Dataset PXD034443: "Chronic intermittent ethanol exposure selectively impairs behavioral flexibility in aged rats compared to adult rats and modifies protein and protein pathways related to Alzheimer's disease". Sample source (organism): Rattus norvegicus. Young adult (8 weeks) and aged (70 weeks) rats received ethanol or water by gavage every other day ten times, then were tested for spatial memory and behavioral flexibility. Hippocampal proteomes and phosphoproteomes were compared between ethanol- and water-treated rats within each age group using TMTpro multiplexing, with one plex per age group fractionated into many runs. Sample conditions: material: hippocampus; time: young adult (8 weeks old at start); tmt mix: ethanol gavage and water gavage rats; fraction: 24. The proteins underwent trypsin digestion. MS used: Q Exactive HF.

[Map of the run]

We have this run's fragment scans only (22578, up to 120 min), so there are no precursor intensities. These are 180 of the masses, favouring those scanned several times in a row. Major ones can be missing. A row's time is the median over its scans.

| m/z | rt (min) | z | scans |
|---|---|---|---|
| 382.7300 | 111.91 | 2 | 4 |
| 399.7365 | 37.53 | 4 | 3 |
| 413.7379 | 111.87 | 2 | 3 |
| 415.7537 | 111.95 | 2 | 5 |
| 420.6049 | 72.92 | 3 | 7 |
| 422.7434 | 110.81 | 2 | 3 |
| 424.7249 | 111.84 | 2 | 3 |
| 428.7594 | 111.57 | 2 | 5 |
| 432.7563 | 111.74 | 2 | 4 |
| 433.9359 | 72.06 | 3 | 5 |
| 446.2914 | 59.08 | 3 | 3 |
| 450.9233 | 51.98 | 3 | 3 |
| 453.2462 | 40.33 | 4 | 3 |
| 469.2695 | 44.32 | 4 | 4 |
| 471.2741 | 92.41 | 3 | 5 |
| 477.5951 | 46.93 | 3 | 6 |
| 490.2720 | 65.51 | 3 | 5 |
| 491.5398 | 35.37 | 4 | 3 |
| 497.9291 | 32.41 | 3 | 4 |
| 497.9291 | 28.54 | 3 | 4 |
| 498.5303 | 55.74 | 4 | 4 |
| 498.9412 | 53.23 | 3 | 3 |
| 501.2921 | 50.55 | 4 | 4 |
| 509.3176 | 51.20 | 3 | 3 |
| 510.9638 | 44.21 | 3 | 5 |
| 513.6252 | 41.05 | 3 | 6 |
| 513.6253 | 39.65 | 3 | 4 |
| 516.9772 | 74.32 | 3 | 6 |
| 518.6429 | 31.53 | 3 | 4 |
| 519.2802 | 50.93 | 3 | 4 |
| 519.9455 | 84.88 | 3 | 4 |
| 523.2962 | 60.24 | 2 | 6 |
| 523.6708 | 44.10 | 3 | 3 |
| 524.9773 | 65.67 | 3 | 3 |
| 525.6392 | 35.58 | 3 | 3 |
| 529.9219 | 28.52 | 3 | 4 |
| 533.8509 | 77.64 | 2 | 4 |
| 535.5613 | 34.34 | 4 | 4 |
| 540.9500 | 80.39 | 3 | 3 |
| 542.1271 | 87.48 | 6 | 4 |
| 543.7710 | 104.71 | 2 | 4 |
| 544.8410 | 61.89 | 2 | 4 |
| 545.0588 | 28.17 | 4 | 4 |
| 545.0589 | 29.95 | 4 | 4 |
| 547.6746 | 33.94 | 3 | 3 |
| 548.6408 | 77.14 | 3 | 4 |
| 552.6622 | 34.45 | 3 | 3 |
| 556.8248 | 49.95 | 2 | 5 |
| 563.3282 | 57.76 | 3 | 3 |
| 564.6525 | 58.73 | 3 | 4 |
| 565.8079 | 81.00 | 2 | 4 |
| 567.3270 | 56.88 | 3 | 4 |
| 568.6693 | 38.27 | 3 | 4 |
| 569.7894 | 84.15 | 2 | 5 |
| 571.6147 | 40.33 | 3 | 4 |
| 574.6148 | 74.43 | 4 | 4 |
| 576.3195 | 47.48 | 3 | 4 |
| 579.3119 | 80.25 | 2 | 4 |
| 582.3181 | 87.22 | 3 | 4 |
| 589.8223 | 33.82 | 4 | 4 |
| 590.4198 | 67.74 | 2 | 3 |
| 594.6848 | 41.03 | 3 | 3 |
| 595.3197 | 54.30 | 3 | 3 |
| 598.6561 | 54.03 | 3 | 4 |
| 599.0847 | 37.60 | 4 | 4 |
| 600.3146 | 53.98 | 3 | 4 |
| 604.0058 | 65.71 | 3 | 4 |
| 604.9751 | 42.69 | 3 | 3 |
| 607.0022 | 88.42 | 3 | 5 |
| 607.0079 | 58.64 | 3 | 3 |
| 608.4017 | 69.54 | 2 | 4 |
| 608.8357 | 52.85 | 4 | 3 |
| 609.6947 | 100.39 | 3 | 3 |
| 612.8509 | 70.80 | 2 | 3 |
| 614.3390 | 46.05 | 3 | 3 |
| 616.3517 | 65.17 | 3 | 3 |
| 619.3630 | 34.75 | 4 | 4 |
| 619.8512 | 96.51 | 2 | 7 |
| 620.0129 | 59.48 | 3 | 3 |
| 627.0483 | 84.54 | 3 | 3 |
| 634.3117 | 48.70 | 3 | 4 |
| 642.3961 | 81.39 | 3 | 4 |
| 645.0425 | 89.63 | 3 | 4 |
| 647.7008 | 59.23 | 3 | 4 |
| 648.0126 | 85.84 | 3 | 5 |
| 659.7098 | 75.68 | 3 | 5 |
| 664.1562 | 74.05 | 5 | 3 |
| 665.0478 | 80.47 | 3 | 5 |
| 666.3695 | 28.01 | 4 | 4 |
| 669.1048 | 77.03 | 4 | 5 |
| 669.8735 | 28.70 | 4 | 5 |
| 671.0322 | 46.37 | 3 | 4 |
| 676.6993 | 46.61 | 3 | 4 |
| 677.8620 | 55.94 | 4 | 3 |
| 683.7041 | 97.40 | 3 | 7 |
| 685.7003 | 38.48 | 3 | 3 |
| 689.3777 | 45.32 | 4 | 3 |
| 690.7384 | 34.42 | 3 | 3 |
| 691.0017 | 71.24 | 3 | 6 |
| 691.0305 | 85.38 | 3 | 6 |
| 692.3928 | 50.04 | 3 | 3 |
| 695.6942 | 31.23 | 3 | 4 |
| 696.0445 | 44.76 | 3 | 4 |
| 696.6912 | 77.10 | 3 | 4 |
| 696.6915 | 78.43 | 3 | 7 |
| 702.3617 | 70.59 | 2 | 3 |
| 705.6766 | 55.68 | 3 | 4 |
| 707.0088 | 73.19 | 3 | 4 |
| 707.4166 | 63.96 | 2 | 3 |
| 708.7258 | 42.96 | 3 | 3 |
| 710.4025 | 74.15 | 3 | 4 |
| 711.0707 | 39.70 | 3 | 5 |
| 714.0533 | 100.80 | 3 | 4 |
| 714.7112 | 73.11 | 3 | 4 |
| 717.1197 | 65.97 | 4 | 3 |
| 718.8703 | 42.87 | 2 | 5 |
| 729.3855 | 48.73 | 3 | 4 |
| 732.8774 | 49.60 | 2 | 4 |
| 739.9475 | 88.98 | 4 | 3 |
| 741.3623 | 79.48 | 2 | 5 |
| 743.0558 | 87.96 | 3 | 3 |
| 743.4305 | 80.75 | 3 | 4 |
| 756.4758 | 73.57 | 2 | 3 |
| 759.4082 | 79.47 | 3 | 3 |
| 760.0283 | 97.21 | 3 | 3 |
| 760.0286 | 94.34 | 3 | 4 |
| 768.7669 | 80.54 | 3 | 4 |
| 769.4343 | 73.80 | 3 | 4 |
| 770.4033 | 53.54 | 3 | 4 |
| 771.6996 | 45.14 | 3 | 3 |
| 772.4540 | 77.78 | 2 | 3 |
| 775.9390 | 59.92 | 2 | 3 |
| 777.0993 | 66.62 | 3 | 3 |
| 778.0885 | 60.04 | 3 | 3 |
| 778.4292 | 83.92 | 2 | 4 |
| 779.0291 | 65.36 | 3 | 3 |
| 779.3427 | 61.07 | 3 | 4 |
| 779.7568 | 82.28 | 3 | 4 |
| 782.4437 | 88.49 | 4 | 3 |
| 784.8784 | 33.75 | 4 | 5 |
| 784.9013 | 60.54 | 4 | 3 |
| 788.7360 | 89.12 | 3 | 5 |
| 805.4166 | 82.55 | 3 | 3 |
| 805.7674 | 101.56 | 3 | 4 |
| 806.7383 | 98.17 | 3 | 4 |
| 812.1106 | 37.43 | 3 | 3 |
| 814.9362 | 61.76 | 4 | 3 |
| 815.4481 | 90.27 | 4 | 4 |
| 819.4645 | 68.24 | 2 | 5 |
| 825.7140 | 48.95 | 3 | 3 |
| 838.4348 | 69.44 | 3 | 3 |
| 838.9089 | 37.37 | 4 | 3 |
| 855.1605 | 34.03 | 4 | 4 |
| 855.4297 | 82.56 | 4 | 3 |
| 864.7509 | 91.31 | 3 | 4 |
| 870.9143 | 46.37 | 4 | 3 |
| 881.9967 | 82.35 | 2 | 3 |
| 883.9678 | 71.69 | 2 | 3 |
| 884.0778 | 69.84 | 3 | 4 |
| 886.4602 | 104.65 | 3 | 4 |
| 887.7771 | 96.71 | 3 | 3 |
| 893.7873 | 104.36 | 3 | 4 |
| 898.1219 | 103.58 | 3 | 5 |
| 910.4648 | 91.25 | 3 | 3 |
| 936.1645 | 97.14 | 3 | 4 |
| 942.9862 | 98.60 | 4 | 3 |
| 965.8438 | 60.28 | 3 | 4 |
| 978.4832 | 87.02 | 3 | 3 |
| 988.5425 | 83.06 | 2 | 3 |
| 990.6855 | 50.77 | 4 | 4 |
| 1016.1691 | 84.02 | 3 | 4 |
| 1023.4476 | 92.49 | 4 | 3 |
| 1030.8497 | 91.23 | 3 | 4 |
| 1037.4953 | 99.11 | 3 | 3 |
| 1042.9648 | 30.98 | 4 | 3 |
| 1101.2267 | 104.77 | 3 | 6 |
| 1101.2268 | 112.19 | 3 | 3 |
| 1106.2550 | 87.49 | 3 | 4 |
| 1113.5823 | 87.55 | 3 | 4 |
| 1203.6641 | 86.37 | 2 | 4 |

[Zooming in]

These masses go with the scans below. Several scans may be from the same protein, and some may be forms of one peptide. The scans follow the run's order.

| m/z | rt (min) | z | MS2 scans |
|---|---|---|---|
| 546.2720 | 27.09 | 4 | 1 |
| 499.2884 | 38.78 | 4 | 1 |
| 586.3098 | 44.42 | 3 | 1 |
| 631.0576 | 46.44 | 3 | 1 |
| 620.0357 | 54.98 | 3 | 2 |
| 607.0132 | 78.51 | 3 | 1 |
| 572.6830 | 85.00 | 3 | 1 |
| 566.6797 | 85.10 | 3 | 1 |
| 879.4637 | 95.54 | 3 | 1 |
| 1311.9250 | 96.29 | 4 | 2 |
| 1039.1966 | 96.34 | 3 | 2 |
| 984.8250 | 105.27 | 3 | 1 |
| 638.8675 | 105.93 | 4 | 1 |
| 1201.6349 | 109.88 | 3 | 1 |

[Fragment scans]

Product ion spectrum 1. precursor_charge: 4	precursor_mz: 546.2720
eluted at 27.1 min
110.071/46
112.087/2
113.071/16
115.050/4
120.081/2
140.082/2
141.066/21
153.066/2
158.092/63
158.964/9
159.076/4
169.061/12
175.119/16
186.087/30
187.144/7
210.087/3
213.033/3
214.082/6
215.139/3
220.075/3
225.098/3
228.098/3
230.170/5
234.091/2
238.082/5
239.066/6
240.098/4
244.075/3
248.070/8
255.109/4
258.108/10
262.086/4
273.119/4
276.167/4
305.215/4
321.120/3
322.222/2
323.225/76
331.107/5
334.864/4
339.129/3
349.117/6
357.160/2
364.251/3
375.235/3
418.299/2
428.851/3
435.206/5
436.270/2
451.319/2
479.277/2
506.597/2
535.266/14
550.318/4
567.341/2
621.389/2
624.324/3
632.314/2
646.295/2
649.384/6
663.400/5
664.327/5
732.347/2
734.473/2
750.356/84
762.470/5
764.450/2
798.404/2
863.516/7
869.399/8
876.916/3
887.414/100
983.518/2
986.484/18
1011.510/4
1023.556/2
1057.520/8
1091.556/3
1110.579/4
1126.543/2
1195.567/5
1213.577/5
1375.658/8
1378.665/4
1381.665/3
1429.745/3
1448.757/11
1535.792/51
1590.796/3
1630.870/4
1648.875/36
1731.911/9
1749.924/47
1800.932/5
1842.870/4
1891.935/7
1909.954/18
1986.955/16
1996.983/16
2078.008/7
Marked peaks:
175.119	y1
276.167	y2
375.235	y3
535.266	y4
750.356	y6
887.414	y7
986.484	y8
1057.520	y9
158.092	y1-NH3
646.295	y5-NH3
732.347	y6-H2O
869.399	y7-H2O
435.206	y7-H2O^2+
1126.543	y10-H2O
1213.577	y11-H2O
664.327	y12-NH3^2+
331.107	int SC[Carbamidomethyl]T-H2O
349.117	int SC[Carbamidomethyl]T
110.071	imm H
112.087	imm R-NH3
305.215	whole tag
Candidate peptides:
#1 [TMTpro]-NASC[Carbamidomethyl]TLSSAVHSQC[Carbamidomethyl]VTR: 0.99
Protein: Methylosome protein WDR77 (Wdr77, Q4QR85)

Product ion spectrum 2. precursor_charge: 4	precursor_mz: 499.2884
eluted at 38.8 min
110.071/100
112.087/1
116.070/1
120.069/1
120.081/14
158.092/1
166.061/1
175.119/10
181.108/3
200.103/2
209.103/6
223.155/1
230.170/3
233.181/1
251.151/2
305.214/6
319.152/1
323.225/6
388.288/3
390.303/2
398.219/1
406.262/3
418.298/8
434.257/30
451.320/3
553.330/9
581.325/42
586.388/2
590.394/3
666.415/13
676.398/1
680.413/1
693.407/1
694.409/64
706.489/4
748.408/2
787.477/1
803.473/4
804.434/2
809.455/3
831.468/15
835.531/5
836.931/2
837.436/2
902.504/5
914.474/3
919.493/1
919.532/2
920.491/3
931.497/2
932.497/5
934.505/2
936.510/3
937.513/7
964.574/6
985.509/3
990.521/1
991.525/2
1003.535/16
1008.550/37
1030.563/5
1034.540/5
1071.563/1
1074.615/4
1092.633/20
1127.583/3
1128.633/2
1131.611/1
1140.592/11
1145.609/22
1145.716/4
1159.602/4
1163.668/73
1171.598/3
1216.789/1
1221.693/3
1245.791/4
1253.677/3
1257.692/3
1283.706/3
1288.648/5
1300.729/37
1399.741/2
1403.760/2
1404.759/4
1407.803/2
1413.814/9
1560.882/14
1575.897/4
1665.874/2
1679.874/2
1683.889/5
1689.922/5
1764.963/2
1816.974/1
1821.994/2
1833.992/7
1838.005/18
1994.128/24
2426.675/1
Marked peaks:
175.119	y1
706.489	y3
835.531	y4
964.574	y5
1092.633	y6
1163.668	y7
1300.729	y8
1413.814	y9
1560.882	y10
434.257	b1
581.325	b2
694.409	b3
831.468	b4
902.504	b5
1030.563	b6
1159.602	b7
1288.648	b8
158.092	y1-NH3
590.394	y2-NH3
1074.615	y6-H2O
1283.706	y8-NH3
676.398	b3-H2O
406.262	a1
553.330	a2
666.415	a3
803.473	a4
1131.611	a7
1994.128	precursor
181.108	int HA-CO
200.103	int AQ
209.103	int HA
223.155	int LH-CO
251.151	int LH
398.219	int FLH
110.071	imm H
112.087	imm R-NH3
120.081	imm F
305.214	whole tag
Candidate peptides:
#1 [TMTpro]-EFLHAQEEVK[TMTpro]R: 0.99
Protein: 26S proteasome regulatory subunit 6B (Psmc4, Q63570)

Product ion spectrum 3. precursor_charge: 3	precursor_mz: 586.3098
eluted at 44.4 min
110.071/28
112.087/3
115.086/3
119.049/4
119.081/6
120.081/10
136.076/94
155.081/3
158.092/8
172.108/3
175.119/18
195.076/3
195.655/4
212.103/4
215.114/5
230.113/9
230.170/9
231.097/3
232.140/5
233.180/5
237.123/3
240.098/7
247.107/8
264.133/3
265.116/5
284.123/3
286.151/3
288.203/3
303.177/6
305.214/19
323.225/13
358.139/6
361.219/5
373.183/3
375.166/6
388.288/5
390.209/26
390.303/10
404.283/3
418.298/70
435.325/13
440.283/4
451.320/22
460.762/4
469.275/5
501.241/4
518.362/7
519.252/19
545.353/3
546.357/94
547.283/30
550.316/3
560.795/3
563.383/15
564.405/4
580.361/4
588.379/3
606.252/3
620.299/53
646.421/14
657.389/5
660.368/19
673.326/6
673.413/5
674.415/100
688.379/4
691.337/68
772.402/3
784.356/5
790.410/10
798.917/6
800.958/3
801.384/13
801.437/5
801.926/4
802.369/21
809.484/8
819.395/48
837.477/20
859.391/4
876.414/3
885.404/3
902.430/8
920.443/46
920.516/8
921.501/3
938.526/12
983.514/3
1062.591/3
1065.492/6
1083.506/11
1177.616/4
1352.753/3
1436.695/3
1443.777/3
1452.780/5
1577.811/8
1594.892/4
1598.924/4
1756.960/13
Marked peaks:
175.119	y1
232.140	y2
303.177	y3
390.209	y4
519.252	y5
620.299	y6
691.337	y7
819.395	y8
920.443	y9
1083.506	y10
418.298	b1
546.357	b2
674.415	b3
837.477	b4
938.526	b5
158.092	y1-NH3
215.114	y2-NH3
286.151	y3-NH3
373.183	y4-NH3
501.241	y5-H2O
673.326	y7-H2O
801.384	y8-H2O
802.369	y8-NH3
902.430	y9-H2O
1065.492	y10-H2O
657.389	b3-NH3
920.516	b5-H2O
921.501	b5-NH3
390.303	a1
518.362	a2
646.421	a3
809.484	a4
212.103	int TQ-H2O
230.113	int TQ
231.097	int TE
237.123	int YT-CO
247.107	int YT-H2O
265.116	int YT
112.087	imm R-NH3
136.076	imm Y
305.214	whole tag
Candidate peptides:
#1 [TMTpro]-LQQYTQATESAGR: 0.99
Protein: Lymphocyte-specific protein 1 (Lsp1, A0A8I5ZYW3)

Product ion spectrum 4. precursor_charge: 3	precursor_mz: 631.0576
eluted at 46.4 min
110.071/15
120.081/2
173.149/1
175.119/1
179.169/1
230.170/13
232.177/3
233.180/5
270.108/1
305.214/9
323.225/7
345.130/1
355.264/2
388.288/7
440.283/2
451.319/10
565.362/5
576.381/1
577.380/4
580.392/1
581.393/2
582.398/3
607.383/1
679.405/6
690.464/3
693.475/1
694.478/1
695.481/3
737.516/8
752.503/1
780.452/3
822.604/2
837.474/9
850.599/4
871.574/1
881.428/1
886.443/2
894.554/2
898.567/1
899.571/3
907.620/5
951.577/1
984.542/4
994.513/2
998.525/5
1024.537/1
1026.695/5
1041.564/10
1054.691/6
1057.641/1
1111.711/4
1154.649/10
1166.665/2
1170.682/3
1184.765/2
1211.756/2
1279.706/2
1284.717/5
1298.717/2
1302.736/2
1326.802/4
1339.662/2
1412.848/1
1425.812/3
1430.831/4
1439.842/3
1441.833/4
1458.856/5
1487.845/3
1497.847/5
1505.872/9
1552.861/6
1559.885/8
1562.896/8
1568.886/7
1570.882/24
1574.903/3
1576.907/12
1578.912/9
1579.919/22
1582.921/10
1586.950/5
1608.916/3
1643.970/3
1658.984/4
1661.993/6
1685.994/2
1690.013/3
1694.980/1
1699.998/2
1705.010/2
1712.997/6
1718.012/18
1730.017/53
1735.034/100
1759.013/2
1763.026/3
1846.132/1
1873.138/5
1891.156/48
Marked peaks:
451.319	y1
565.362	y2
679.405	y3
780.452	y4
837.474	y5
984.542	y6
1041.564	y7
1154.649	y8
737.516	b1
850.599	b2
907.620	b3
1054.691	b4
1111.711	b5
1326.802	b7
1024.537	y7-NH3
822.604	a2
1026.695	a4
1891.156	precursor
120.081	imm F
305.214	whole tag
Candidate peptides:
#1 [TMTpro]-K[TMTpro]LGFGTNNK[TMTpro]: 0.90
Protein: Polyamine oxidase (Paox, A0A8I6AEP5)

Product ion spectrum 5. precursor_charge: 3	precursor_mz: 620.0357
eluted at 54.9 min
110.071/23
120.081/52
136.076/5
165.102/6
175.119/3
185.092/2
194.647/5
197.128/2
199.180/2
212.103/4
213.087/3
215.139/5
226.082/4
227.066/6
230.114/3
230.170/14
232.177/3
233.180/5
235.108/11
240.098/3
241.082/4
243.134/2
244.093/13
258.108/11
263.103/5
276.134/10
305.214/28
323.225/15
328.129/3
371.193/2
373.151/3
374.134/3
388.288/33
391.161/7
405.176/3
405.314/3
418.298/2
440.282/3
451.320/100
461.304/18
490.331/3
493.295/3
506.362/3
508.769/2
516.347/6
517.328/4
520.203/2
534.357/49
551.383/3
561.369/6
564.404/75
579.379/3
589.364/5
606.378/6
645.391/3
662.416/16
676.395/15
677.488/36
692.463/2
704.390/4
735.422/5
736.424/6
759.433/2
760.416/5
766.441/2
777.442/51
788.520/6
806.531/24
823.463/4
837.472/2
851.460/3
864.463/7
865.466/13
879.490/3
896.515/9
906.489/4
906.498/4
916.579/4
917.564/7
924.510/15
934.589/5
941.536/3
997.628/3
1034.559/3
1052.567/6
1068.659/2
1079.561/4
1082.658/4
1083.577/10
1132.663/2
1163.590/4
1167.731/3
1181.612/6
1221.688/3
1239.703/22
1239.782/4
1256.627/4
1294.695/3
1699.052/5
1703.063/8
Marked peaks:
451.320	y1
564.404	y2
677.488	y3
806.531	y4
934.589	y5
534.357	b2
662.416	b3
777.442	b4
924.510	b5
1052.567	b6
1181.612	b7
1294.695	b8
704.390	b9^2+
788.520	y4-H2O
916.579	y5-H2O
917.564	y5-NH3
516.347	b2-H2O
517.328	b2-NH3
645.391	b3-NH3
759.433	b4-H2O
760.416	b4-NH3
906.498	b5-H2O
1034.559	b6-H2O
506.362	a2
896.515	a5
215.139	int EL-CO
230.114	int QE-CO
235.108	int DF-CO
240.098	int QE-H2O
243.134	int EL
244.093	int QD
258.108	int QE
263.103	int DF
276.134	int FQ
371.193	int QEL
391.161	int QDF
405.176	int FQE
520.203	int DFQE
561.369	int K[TMTpro]Q
676.395	int K[TMTpro]QD
823.463	int K[TMTpro]QDF
120.081	imm F
305.214	whole tag
Candidate peptides:
#1 TK[TMTpro]QDFQELIK[TMTpro]: 0.99
Protein: Vacuolar protein sorting-associated protein 33B (Vps33b, Q63616)

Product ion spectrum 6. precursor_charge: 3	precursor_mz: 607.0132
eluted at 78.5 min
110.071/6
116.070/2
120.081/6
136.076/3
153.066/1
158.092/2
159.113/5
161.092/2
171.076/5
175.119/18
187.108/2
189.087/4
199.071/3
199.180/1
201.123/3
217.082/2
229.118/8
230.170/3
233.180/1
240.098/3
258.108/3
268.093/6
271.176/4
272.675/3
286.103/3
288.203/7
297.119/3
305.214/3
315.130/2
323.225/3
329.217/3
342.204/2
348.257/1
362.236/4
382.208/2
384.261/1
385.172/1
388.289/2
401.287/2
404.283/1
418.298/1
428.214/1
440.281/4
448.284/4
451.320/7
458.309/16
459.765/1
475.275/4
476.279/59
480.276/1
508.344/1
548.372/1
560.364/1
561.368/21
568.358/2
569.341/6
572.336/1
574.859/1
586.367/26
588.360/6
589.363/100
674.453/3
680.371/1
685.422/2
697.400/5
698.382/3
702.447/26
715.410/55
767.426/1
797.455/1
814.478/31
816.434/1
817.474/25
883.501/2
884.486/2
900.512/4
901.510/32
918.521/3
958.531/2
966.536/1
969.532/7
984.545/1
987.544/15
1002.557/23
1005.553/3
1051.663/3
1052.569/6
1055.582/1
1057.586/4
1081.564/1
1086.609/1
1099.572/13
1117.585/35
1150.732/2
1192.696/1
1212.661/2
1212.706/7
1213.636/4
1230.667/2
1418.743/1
Marked peaks:
175.119	y1
288.203	y2
401.287	y3
458.309	y4
586.367	y5
715.410	y6
814.478	y7
901.510	y8
1002.557	y9
1117.585	y10
1230.667	y11
362.236	b1
476.279	b2
589.363	b3
702.447	b4
817.474	b5
918.521	b6
1005.553	b7
1418.743	b11
158.092	y1-NH3
271.176	y2-NH3
384.261	y3-NH3
569.341	y5-NH3
697.400	y6-H2O
698.382	y6-NH3
797.455	y7-NH3
883.501	y8-H2O
884.486	y8-NH3
984.545	y9-H2O
1099.572	y10-H2O
1212.661	y11-H2O
1213.636	y11-NH3
572.336	b3-NH3
685.422	b4-NH3
900.512	b6-H2O
987.544	b7-H2O
1086.609	b8-H2O
448.284	a2
561.368	a3
674.453	a4
159.113	int SV-CO
161.092	int TS-CO
171.076	int TS-H2O
187.108	int SV
189.087	int TS
199.071	int DT-H2O
201.123	int LD-CO
217.082	int DT
229.118	int LD
240.098	int EQ-H2O
258.108	int EQ
297.119	int EQG-H2O
315.130	int EQG
342.204	int LLD
428.214	int EQGL
305.214	whole tag
Candidate peptides:
#1 [TMTpro]-GNLLDTSVEQGLIR: 0.99
Protein: BBSome complex member BBS2 (Bbs2, Q99MH9)

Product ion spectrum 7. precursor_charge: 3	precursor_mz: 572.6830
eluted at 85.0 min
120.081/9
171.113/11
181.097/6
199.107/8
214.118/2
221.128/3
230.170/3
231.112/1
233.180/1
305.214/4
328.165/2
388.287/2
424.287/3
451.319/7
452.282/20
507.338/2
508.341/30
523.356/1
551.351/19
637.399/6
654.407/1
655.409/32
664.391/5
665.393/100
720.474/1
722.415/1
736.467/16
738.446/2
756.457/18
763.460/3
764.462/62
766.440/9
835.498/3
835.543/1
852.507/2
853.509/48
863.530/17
Marked peaks:
451.319	y1
508.341	y2
655.409	y3
756.457	y4
853.509	y5
452.282	b1
551.351	b2
665.393	b3
764.462	b4
863.530	b5
738.446	y4-H2O
835.498	y5-H2O
424.287	a1
523.356	a2
637.399	a3
736.467	a4
171.113	int PT-CO
181.097	int PT-H2O
199.107	int PT
214.118	int VN
120.081	imm F
305.214	whole tag
Candidate peptides:
#1 [TMTpro]-FVNVVPTFGK[TMTpro]: 0.99
Protein: Small ribosomal subunit protein eS30 (Fau, P62864)

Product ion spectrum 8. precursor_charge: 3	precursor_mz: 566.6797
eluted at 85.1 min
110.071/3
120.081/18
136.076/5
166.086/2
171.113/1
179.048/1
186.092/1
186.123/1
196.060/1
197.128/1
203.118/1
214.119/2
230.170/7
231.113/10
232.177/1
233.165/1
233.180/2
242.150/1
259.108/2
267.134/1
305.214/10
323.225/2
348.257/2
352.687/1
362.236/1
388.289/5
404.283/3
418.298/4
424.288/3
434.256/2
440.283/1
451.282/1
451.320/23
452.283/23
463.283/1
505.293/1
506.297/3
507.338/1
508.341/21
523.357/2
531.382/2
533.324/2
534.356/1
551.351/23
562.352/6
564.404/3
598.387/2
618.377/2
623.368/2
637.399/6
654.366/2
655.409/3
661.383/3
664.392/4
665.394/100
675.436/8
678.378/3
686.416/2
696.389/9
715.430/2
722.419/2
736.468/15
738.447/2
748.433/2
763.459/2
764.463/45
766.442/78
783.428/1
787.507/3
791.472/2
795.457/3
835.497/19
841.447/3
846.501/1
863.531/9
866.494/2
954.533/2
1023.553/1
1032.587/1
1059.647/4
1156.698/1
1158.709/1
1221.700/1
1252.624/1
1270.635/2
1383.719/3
Compared with scan 7, this peptide measures about 18.01 Da lighter. Recurring here: that scan's b1, b2, b3, b4, b5, y1, y2 and y3. Moved by the same mass: scan 7's y4 to 738.447, y5 to 835.497.
Marked peaks:
451.320	y1
508.341	y2
655.409	y3
738.447	y4
835.497	y5
452.283	b1
551.351	b2
665.394	b3
764.463	b4
863.531	b5
846.501	b5-NH3
424.288	a1
523.357	a2
637.399	a3
736.468	a4
186.123	int VN-CO
197.128	int VP
203.118	int T[Dehydrated]F-CO
214.119	int VN
231.113	int T[Dehydrated]F
120.081	imm F
305.214	whole tag
Candidate peptides:
#1 [TMTpro]-FVNVVPT[Dehydrated]FGK[TMTpro]: 0.90
Protein: Small ribosomal subunit protein eS30 (Fau, P62864)

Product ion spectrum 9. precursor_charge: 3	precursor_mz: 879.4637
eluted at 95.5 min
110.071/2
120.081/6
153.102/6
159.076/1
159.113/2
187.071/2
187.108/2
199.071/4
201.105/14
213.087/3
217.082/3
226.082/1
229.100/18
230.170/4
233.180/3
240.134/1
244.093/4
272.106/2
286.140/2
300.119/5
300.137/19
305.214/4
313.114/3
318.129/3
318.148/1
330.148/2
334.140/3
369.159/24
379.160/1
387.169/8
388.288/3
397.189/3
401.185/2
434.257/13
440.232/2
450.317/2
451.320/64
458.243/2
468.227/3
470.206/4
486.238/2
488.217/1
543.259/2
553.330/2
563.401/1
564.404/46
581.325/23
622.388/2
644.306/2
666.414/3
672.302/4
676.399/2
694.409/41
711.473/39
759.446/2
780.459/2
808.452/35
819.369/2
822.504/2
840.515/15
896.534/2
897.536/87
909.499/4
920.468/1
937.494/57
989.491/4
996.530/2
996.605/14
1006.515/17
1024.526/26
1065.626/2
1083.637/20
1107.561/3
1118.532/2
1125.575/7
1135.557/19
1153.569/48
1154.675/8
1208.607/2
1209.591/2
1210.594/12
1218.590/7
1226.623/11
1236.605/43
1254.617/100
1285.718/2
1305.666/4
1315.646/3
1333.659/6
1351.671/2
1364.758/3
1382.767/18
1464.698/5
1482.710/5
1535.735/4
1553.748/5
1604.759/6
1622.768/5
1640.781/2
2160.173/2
Marked peaks:
451.320	y1
564.404	y2
711.473	y3
840.515	y4
897.536	y5
996.605	y6
1083.637	y7
1154.675	y8
1285.718	y9
1382.767	y10
434.257	b1
581.325	b2
694.409	b3
808.452	b4
937.494	b5
1024.526	b6
1153.569	b7
1254.617	b8
1351.671	b9
1482.710	b10
1553.748	b11
1640.781	b12
822.504	y4-H2O
1065.626	y7-H2O
1364.758	y10-H2O
676.399	b3-H2O
920.468	b5-NH3
1006.515	b6-H2O
1135.557	b7-H2O
1236.605	b8-H2O
1333.659	b9-H2O
1464.698	b10-H2O
1535.735	b11-H2O
1622.768	b12-H2O
553.330	a2
666.414	a3
780.459	a4
909.499	a5
996.530	a6
1125.575	a7
1226.623	a8
159.076	int AS
159.113	int SV-CO
187.071	int GE
187.108	int SV
199.071	int ES-H2O
201.105	int PM-CO
217.082	int ES
226.082	int NE-H2O
229.100	int PM
244.093	int NE
286.140	int VGE
300.119	int SET-H2O
300.137	int PMA
318.129	int SET
330.148	int TPM
334.140	int GEF
387.169	int PMAS
401.185	int TPMA
486.238	int PMASV
543.259	int PMASVG
120.081	imm F
305.214	whole tag
Candidate peptides:
#1 [TMTpro]-EFLNESETPMASVGEFLK[TMTpro]: 0.99
Protein: Polyamine oxidase (Paox, A0A8I6AEP5)

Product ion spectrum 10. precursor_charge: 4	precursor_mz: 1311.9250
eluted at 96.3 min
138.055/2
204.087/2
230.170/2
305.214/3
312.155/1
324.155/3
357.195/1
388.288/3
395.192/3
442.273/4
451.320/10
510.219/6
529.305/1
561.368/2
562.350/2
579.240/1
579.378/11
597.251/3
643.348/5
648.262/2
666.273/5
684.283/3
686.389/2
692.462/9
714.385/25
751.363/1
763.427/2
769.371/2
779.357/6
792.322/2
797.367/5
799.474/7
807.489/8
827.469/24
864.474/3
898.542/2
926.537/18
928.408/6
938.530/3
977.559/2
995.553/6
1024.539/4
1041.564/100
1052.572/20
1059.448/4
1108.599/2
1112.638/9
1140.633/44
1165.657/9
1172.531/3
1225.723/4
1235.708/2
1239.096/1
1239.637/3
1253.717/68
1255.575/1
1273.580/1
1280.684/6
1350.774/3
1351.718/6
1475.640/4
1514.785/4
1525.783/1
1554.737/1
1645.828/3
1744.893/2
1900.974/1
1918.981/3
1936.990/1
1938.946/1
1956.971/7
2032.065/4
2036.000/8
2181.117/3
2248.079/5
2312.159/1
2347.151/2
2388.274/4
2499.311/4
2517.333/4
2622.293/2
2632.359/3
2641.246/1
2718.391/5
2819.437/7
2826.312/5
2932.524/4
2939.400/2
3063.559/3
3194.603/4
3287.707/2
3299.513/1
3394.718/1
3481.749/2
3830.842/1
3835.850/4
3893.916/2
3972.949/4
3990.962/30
Marked peaks:
451.320	y1
579.378	y2
692.462	y3
807.489	y4
938.530	y5
995.553	y6
1052.572	y7
1165.657	y8
1280.684	y9
1351.718	y10
1514.785	y11
1645.828	y12
1744.893	y13
1956.971	y15
2517.333	y17
2632.359	y18
442.273	b1
529.305	b2
643.348	b3
714.385	b4
827.469	b5
926.537	b6
1041.564	b7
1140.633	b8
1253.717	b9
1350.774	b10
1936.990	b16
2181.117	b18
2312.159	b19
561.368	y2-H2O
562.350	y2-NH3
1938.946	y15-H2O
2499.311	y17-H2O
1024.539	b7-NH3
1235.708	b9-H2O
1918.981	b16-H2O
2032.065	b17-H2O
686.389	a4
799.474	a5
898.542	a6
1112.638	a8
1225.723	a9
312.155	int PDV
324.155	int PPE
395.192	int PPEA
510.219	int PPEAD
597.251	int PPEADS
763.427	int SDQK[TMTpro]
305.214	whole tag
Candidate peptides:
#1 [TMTpro]-HSNALVDVLPPEADSSIMMLTSDQK[TMTpro]PDVMYADIGGMDIQK[TMTpro]: 0.99
Protein: 26S proteasome regulatory subunit 6B (Psmc4, Q63570)

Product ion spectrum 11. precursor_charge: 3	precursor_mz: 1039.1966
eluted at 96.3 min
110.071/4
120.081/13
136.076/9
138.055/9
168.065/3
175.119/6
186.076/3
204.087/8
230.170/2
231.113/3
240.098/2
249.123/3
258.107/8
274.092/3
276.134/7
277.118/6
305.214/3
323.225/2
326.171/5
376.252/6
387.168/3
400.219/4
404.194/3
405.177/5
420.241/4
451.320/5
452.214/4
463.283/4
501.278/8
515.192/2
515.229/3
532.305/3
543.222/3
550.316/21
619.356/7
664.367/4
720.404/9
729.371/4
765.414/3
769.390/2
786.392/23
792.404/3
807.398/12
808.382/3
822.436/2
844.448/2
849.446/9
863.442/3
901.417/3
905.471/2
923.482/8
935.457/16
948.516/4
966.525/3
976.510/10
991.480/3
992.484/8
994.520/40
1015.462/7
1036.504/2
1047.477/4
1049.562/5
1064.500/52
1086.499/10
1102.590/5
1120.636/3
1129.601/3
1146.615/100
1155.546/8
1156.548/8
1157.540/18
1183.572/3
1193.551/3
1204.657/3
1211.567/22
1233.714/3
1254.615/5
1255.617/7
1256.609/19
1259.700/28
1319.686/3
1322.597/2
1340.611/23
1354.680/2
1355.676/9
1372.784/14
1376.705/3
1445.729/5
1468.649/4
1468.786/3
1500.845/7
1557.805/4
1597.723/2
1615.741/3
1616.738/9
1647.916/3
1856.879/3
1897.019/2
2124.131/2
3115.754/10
Marked peaks:
175.119	y1
619.356	y5
720.404	y6
849.446	y7
948.516	y8
1049.562	y9
1146.615	y10
1259.700	y11
1372.784	y12
1500.845	y13
1647.916	y14
376.252	b1
463.283	b2
550.316	b3
807.398	b5
935.457	b6
1064.500	b7
1211.567	b8
1340.611	b9
1615.741	b11
1856.879	b13
532.305	b3-H2O
1047.477	b7-NH3
1193.551	b8-H2O
1322.597	b9-H2O
1597.723	b11-H2O
1036.504	a7
1183.572	a8
240.098	int QE-H2O
249.123	int EF-CO
258.107	int QE
276.134	int QF
277.118	int EF
387.168	int QEF-H2O
404.194	int QFQ
405.177	int QEF
515.192	int PC[Carbamidomethyl]QE
120.081	imm F
136.076	imm Y
305.214	whole tag
Candidate peptides:
#1 [TMTpro]-ASSPC[Carbamidomethyl]QEFEQFQIIPTVETPYLAR: 0.99
Protein: 6-phosphogluconate dehydrogenase, decarboxylating (Q7TP11)

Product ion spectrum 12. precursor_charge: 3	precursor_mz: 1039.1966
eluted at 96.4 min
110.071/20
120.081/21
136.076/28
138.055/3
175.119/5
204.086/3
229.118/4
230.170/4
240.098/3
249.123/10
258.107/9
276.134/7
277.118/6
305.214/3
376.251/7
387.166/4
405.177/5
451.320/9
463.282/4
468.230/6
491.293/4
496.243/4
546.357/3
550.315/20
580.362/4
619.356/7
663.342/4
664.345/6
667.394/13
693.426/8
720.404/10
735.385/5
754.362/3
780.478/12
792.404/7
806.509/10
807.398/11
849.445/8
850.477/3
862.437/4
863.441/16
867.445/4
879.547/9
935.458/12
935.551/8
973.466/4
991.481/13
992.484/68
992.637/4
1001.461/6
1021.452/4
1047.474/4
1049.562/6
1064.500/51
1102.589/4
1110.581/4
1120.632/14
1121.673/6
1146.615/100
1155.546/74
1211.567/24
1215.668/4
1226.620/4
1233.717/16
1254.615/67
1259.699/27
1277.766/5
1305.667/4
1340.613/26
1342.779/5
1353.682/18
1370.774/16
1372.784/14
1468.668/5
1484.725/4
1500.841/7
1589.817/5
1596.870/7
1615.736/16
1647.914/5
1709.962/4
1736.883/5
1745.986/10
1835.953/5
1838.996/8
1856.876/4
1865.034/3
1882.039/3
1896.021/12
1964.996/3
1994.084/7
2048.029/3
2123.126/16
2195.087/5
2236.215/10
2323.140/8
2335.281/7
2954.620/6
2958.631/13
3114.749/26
The same precursor as scan 11 and at about the same time. Shared peaks include that scan's y6, y7, y9, y10, y11, y12, y13 and y14.
Marked peaks:
175.119	y1
619.356	y5
720.404	y6
849.445	y7
1049.562	y9
1146.615	y10
1259.699	y11
1372.784	y12
1500.841	y13
1647.914	y14
376.251	b1
463.282	b2
550.315	b3
807.398	b5
935.458	b6
1064.500	b7
1211.567	b8
1340.613	b9
1468.668	b10
1615.736	b11
1856.876	b13
1047.474	b7-NH3
387.166	int QEF-H2O
405.177	int QEF
120.081	imm F
136.076	imm Y
305.214	whole tag
Candidate peptides:
#1 [TMTpro]-ASSPC[Carbamidomethyl]QEFEQFQIIPTVETPYLAR: 0.99
Protein: 6-phosphogluconate dehydrogenase, decarboxylating (Q7TP11)
Apparently also in the isolation window: [TMTpro]-AGLFLEGQIHPELEGVEIVISEK[TMTpro] [z=3] - y1 451.320, b3 546.357, y2 580.362, y3 667.394, b4 693.426, y4 780.478, b5 806.509, y5 879.547, b6 935.551, y6 992.637, b8 1120.632, y7 1121.673, b9 1233.717, y9 1277.766, b10 1370.774, b12 1596.870, b13 1709.962, y13 1745.986, b14 1838.996, b15 1896.021

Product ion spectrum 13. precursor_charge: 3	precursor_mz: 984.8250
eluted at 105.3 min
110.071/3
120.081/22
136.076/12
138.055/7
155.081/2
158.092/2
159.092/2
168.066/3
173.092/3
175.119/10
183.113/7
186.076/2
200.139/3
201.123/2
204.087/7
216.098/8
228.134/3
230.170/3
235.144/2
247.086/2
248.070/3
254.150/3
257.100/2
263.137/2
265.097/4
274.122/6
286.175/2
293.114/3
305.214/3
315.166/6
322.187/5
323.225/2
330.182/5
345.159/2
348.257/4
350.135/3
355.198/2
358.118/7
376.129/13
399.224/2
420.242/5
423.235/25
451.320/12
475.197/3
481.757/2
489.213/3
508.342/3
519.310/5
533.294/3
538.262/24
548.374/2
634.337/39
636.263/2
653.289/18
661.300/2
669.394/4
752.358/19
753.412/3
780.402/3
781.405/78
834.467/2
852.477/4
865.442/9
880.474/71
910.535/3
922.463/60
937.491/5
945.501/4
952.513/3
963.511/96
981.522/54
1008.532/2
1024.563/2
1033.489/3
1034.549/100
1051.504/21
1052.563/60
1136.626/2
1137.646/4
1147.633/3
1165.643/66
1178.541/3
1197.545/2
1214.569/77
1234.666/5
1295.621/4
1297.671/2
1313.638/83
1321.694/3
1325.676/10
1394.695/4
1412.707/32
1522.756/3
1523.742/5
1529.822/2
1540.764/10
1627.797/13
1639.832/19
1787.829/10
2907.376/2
Marked peaks:
175.119	y1
322.187	y2
423.235	y3
538.262	y4
653.289	y5
752.358	y6
865.442	y7
922.463	y8
1051.504	y9
1214.569	y10
1313.638	y11
1627.797	y14
1787.829	y15
420.242	b1
519.310	b2
634.337	b3
781.405	b4
880.474	b5
981.522	b6
1052.563	b7
1165.643	b8
1325.676	b9
1412.707	b10
1540.764	b11
1639.832	b12
158.092	y1-NH3
636.263	y5-NH3
1033.489	y9-H2O
1197.545	y10-NH3
1295.621	y11-H2O
963.511	b6-H2O
1034.549	b7-H2O
1147.633	b8-H2O
1394.695	b10-H2O
1522.756	b11-H2O
1523.742	b11-NH3
753.412	a4
852.477	a5
1024.563	a7
1137.646	a8
1297.671	a9
155.081	int TA-H2O
173.092	int TA
183.113	int VT-H2O
200.139	int QV-CO
201.123	int VT
216.098	int SQ
228.134	int QV
235.144	int VY-CO
248.070	int C[Carbamidomethyl]S
263.137	int VY
274.122	int LC[Carbamidomethyl]
286.175	int TAL
293.114	int YE
315.166	int SQV
345.159	int ALC[Carbamidomethyl]
350.135	int YEG
358.118	int C[Carbamidomethyl]SQ-H2O
376.129	int C[Carbamidomethyl]SQ
399.224	int EGLV
475.197	int C[Carbamidomethyl]SQV
489.213	int LC[Carbamidomethyl]SQ
120.081	imm F
136.076	imm Y
305.214	whole tag
Candidate peptides:
#1 [TMTpro]-DVDFVTALC[Carbamidomethyl]SQVVYEGLVDDTFR: 0.99
Protein: Vacuolar protein sorting-associated protein 33B (Vps33b, Q63616)

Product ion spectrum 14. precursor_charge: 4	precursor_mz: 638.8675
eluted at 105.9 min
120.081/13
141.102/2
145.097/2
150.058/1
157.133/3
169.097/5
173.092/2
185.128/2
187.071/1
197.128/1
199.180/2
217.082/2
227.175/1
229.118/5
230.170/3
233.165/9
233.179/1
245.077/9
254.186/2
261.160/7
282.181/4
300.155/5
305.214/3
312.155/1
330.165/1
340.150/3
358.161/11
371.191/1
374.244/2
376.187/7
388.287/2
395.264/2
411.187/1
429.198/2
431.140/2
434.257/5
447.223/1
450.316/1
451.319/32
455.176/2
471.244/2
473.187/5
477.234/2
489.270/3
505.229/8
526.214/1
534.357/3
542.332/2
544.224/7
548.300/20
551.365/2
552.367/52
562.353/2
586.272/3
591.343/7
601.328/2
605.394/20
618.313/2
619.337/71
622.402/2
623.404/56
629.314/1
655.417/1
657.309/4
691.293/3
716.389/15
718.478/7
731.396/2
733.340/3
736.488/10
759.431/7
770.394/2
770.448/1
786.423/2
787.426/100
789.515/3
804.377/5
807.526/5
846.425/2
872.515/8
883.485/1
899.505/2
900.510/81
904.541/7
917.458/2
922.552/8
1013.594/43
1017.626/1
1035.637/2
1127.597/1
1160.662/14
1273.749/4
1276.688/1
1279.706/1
Marked peaks:
451.319	y1
552.367	y2
623.404	y3
736.488	y4
807.526	y5
922.552	y6
1035.637	y7
1279.706	y9
434.257	b1
548.300	b2
619.337	b3
716.389	b4
787.426	b5
900.510	b6
1013.594	b7
1160.662	b8
1273.749	b9
534.357	y2-H2O
605.394	y3-H2O
718.478	y4-H2O
789.515	y5-H2O
395.264	y5-H2O^2+
904.541	y6-H2O
1017.626	y7-H2O
601.328	b3-H2O
770.394	b5-NH3
883.485	b6-NH3
591.343	a3
759.431	a5
872.515	a6
141.102	int AP-CO
145.097	int AT-CO
157.133	int AI-CO
169.097	int AP
173.092	int AT
185.128	int AI
187.071	int DA
199.180	int II-CO
217.082	int DE-CO
227.175	int II
229.118	int ID
233.165	int IF-CO
245.077	int DE
261.160	int IF
282.181	int PAI
300.155	int IDA
340.150	int IDE-H2O
358.161	int IDE
371.191	int DAIA
374.244	int IIF
376.187	int FID
429.198	int EIDA
471.244	int IDEI
473.187	int DEID
489.270	int IFID
505.229	int FIDE
542.332	int PAIIF
655.417	int PAIIFI
120.081	imm F
305.214	whole tag
Candidate peptides:
#1 [TMTpro]-ENAPAIIFIDEIDAIATK[TMTpro]: 0.99
Protein: 26S proteasome regulatory subunit 6B (Psmc4, Q63570)

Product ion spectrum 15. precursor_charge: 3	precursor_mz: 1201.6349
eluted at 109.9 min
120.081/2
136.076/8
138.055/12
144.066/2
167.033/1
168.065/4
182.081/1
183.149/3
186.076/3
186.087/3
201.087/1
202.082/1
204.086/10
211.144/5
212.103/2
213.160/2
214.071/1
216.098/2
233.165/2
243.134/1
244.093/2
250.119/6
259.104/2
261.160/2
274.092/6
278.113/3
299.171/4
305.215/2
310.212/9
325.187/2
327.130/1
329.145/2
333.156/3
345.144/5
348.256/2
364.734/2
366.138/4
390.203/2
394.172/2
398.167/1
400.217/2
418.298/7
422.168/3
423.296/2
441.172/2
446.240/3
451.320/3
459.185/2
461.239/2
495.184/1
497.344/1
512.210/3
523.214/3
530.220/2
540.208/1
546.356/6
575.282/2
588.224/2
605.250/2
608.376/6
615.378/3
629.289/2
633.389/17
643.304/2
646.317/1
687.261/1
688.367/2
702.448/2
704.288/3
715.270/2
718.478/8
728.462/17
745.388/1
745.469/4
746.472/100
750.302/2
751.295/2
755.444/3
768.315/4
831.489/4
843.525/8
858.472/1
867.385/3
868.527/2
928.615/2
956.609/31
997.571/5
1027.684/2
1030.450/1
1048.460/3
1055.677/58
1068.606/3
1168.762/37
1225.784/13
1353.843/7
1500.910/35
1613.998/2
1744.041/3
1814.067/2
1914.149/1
Marked peaks:
182.081	y1
345.144	y2
459.185	y3
704.288	y6
1048.460	y10
418.298	b1
546.356	b2
633.389	b3
746.472	b4
843.525	b5
956.609	b6
1055.677	b7
1168.762	b8
1225.784	b9
1353.843	b10
1500.910	b11
1613.998	b12
1814.067	b14
687.261	y6-NH3
1030.450	y10-H2O
615.378	b3-H2O
728.462	b4-H2O
718.478	a4
928.615	a6
1027.684	a7
183.149	int IP-CO
186.087	int GQ
201.087	int EA
202.082	int SN
211.144	int IP
213.160	int LV
216.098	int QS
233.165	int FL-CO
243.134	int LE
244.093	int DQ
250.119	int NY-CO
259.104	int GSN
261.160	int FL
278.113	int NY
299.171	int IGQ
310.212	int PLV
333.156	int GQF
390.203	int FLE
400.217	int NTAI
422.168	int GSNY
423.296	int IPLV
446.240	int IGQF
461.239	int FLEA
608.376	int PLVIGQ
120.081	imm F
136.076	imm Y
305.215	whole tag
Candidate peptides:
#1 [TMTpro]-IQSIPLVIGQFLEAVDQNTAIVGSTTGSNYY: 0.99
Protein: 26S proteasome regulatory subunit 6B (Psmc4, Q63570)

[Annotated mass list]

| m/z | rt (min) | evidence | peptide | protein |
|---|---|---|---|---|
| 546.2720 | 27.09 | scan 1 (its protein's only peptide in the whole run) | [TMTpro]-NASC[Carbamidomethyl]TLSSAVHSQC[Carbamidomethyl]VTR | Wdr77 (rests on one peptide) |
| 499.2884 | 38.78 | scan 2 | [TMTpro]-EFLHAQEEVK[TMTpro]R | Psmc4 |
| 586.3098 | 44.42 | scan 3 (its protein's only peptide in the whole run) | [TMTpro]-LQQYTQATESAGR | Lsp1 (rests on one peptide) |
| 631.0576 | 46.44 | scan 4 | [TMTpro]-K[TMTpro]LGFGTNNK[TMTpro] | Paox |
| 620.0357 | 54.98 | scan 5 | TK[TMTpro]QDFQELIK[TMTpro] | Vps33b |
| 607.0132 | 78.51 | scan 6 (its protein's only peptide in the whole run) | [TMTpro]-GNLLDTSVEQGLIR | Bbs2 (rests on one peptide) |
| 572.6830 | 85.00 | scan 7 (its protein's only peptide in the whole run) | [TMTpro]-FVNVVPTFGK[TMTpro] | Fau (rests on one peptide) |
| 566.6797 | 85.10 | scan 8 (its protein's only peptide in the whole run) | [TMTpro]-FVNVVPT[Dehydrated]FGK[TMTpro] | Fau (rests on one peptide) |
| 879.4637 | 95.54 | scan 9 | [TMTpro]-EFLNESETPMASVGEFLK[TMTpro] | Paox |
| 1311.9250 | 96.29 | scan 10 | [TMTpro]-HSNALVDVLPPEADSSIMMLTSDQK[TMTpro]PDVMYADIGGMDIQK[TMTpro] | Psmc4 |
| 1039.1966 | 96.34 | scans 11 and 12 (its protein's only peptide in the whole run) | [TMTpro]-ASSPC[Carbamidomethyl]QEFEQFQIIPTVETPYLAR | 6-phosphogluconate dehydrogenase, decarboxylating (Q7TP11) (rests on one peptide) |
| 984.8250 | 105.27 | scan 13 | [TMTpro]-DVDFVTALC[Carbamidomethyl]SQVVYEGLVDDTFR | Vps33b |
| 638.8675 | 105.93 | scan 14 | [TMTpro]-ENAPAIIFIDEIDAIATK[TMTpro] | Psmc4 |
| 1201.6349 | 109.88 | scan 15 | [TMTpro]-IQSIPLVIGQFLEAVDQNTAIVGSTTGSNYY | Psmc4 |

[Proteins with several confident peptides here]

- Scans 2, 10, 14 and 15: 4 peptides of 26S proteasome regulatory subunit 6B (Psmc4, Q63570). These scans cover residues 71-112, 135-174 and 256-273 of its 418 residues.
- Scans 4 and 9: 2 peptides of Polyamine oxidase (Paox, A0A8I6AEP5). These scans cover residues 196-213 and 367-375 of its 564 residues.
- Scans 5 and 13: 2 peptides of Vacuolar protein sorting-associated protein 33B (Vps33b, Q63616). These scans cover residues 234-256 and 356-365 of its 617 residues.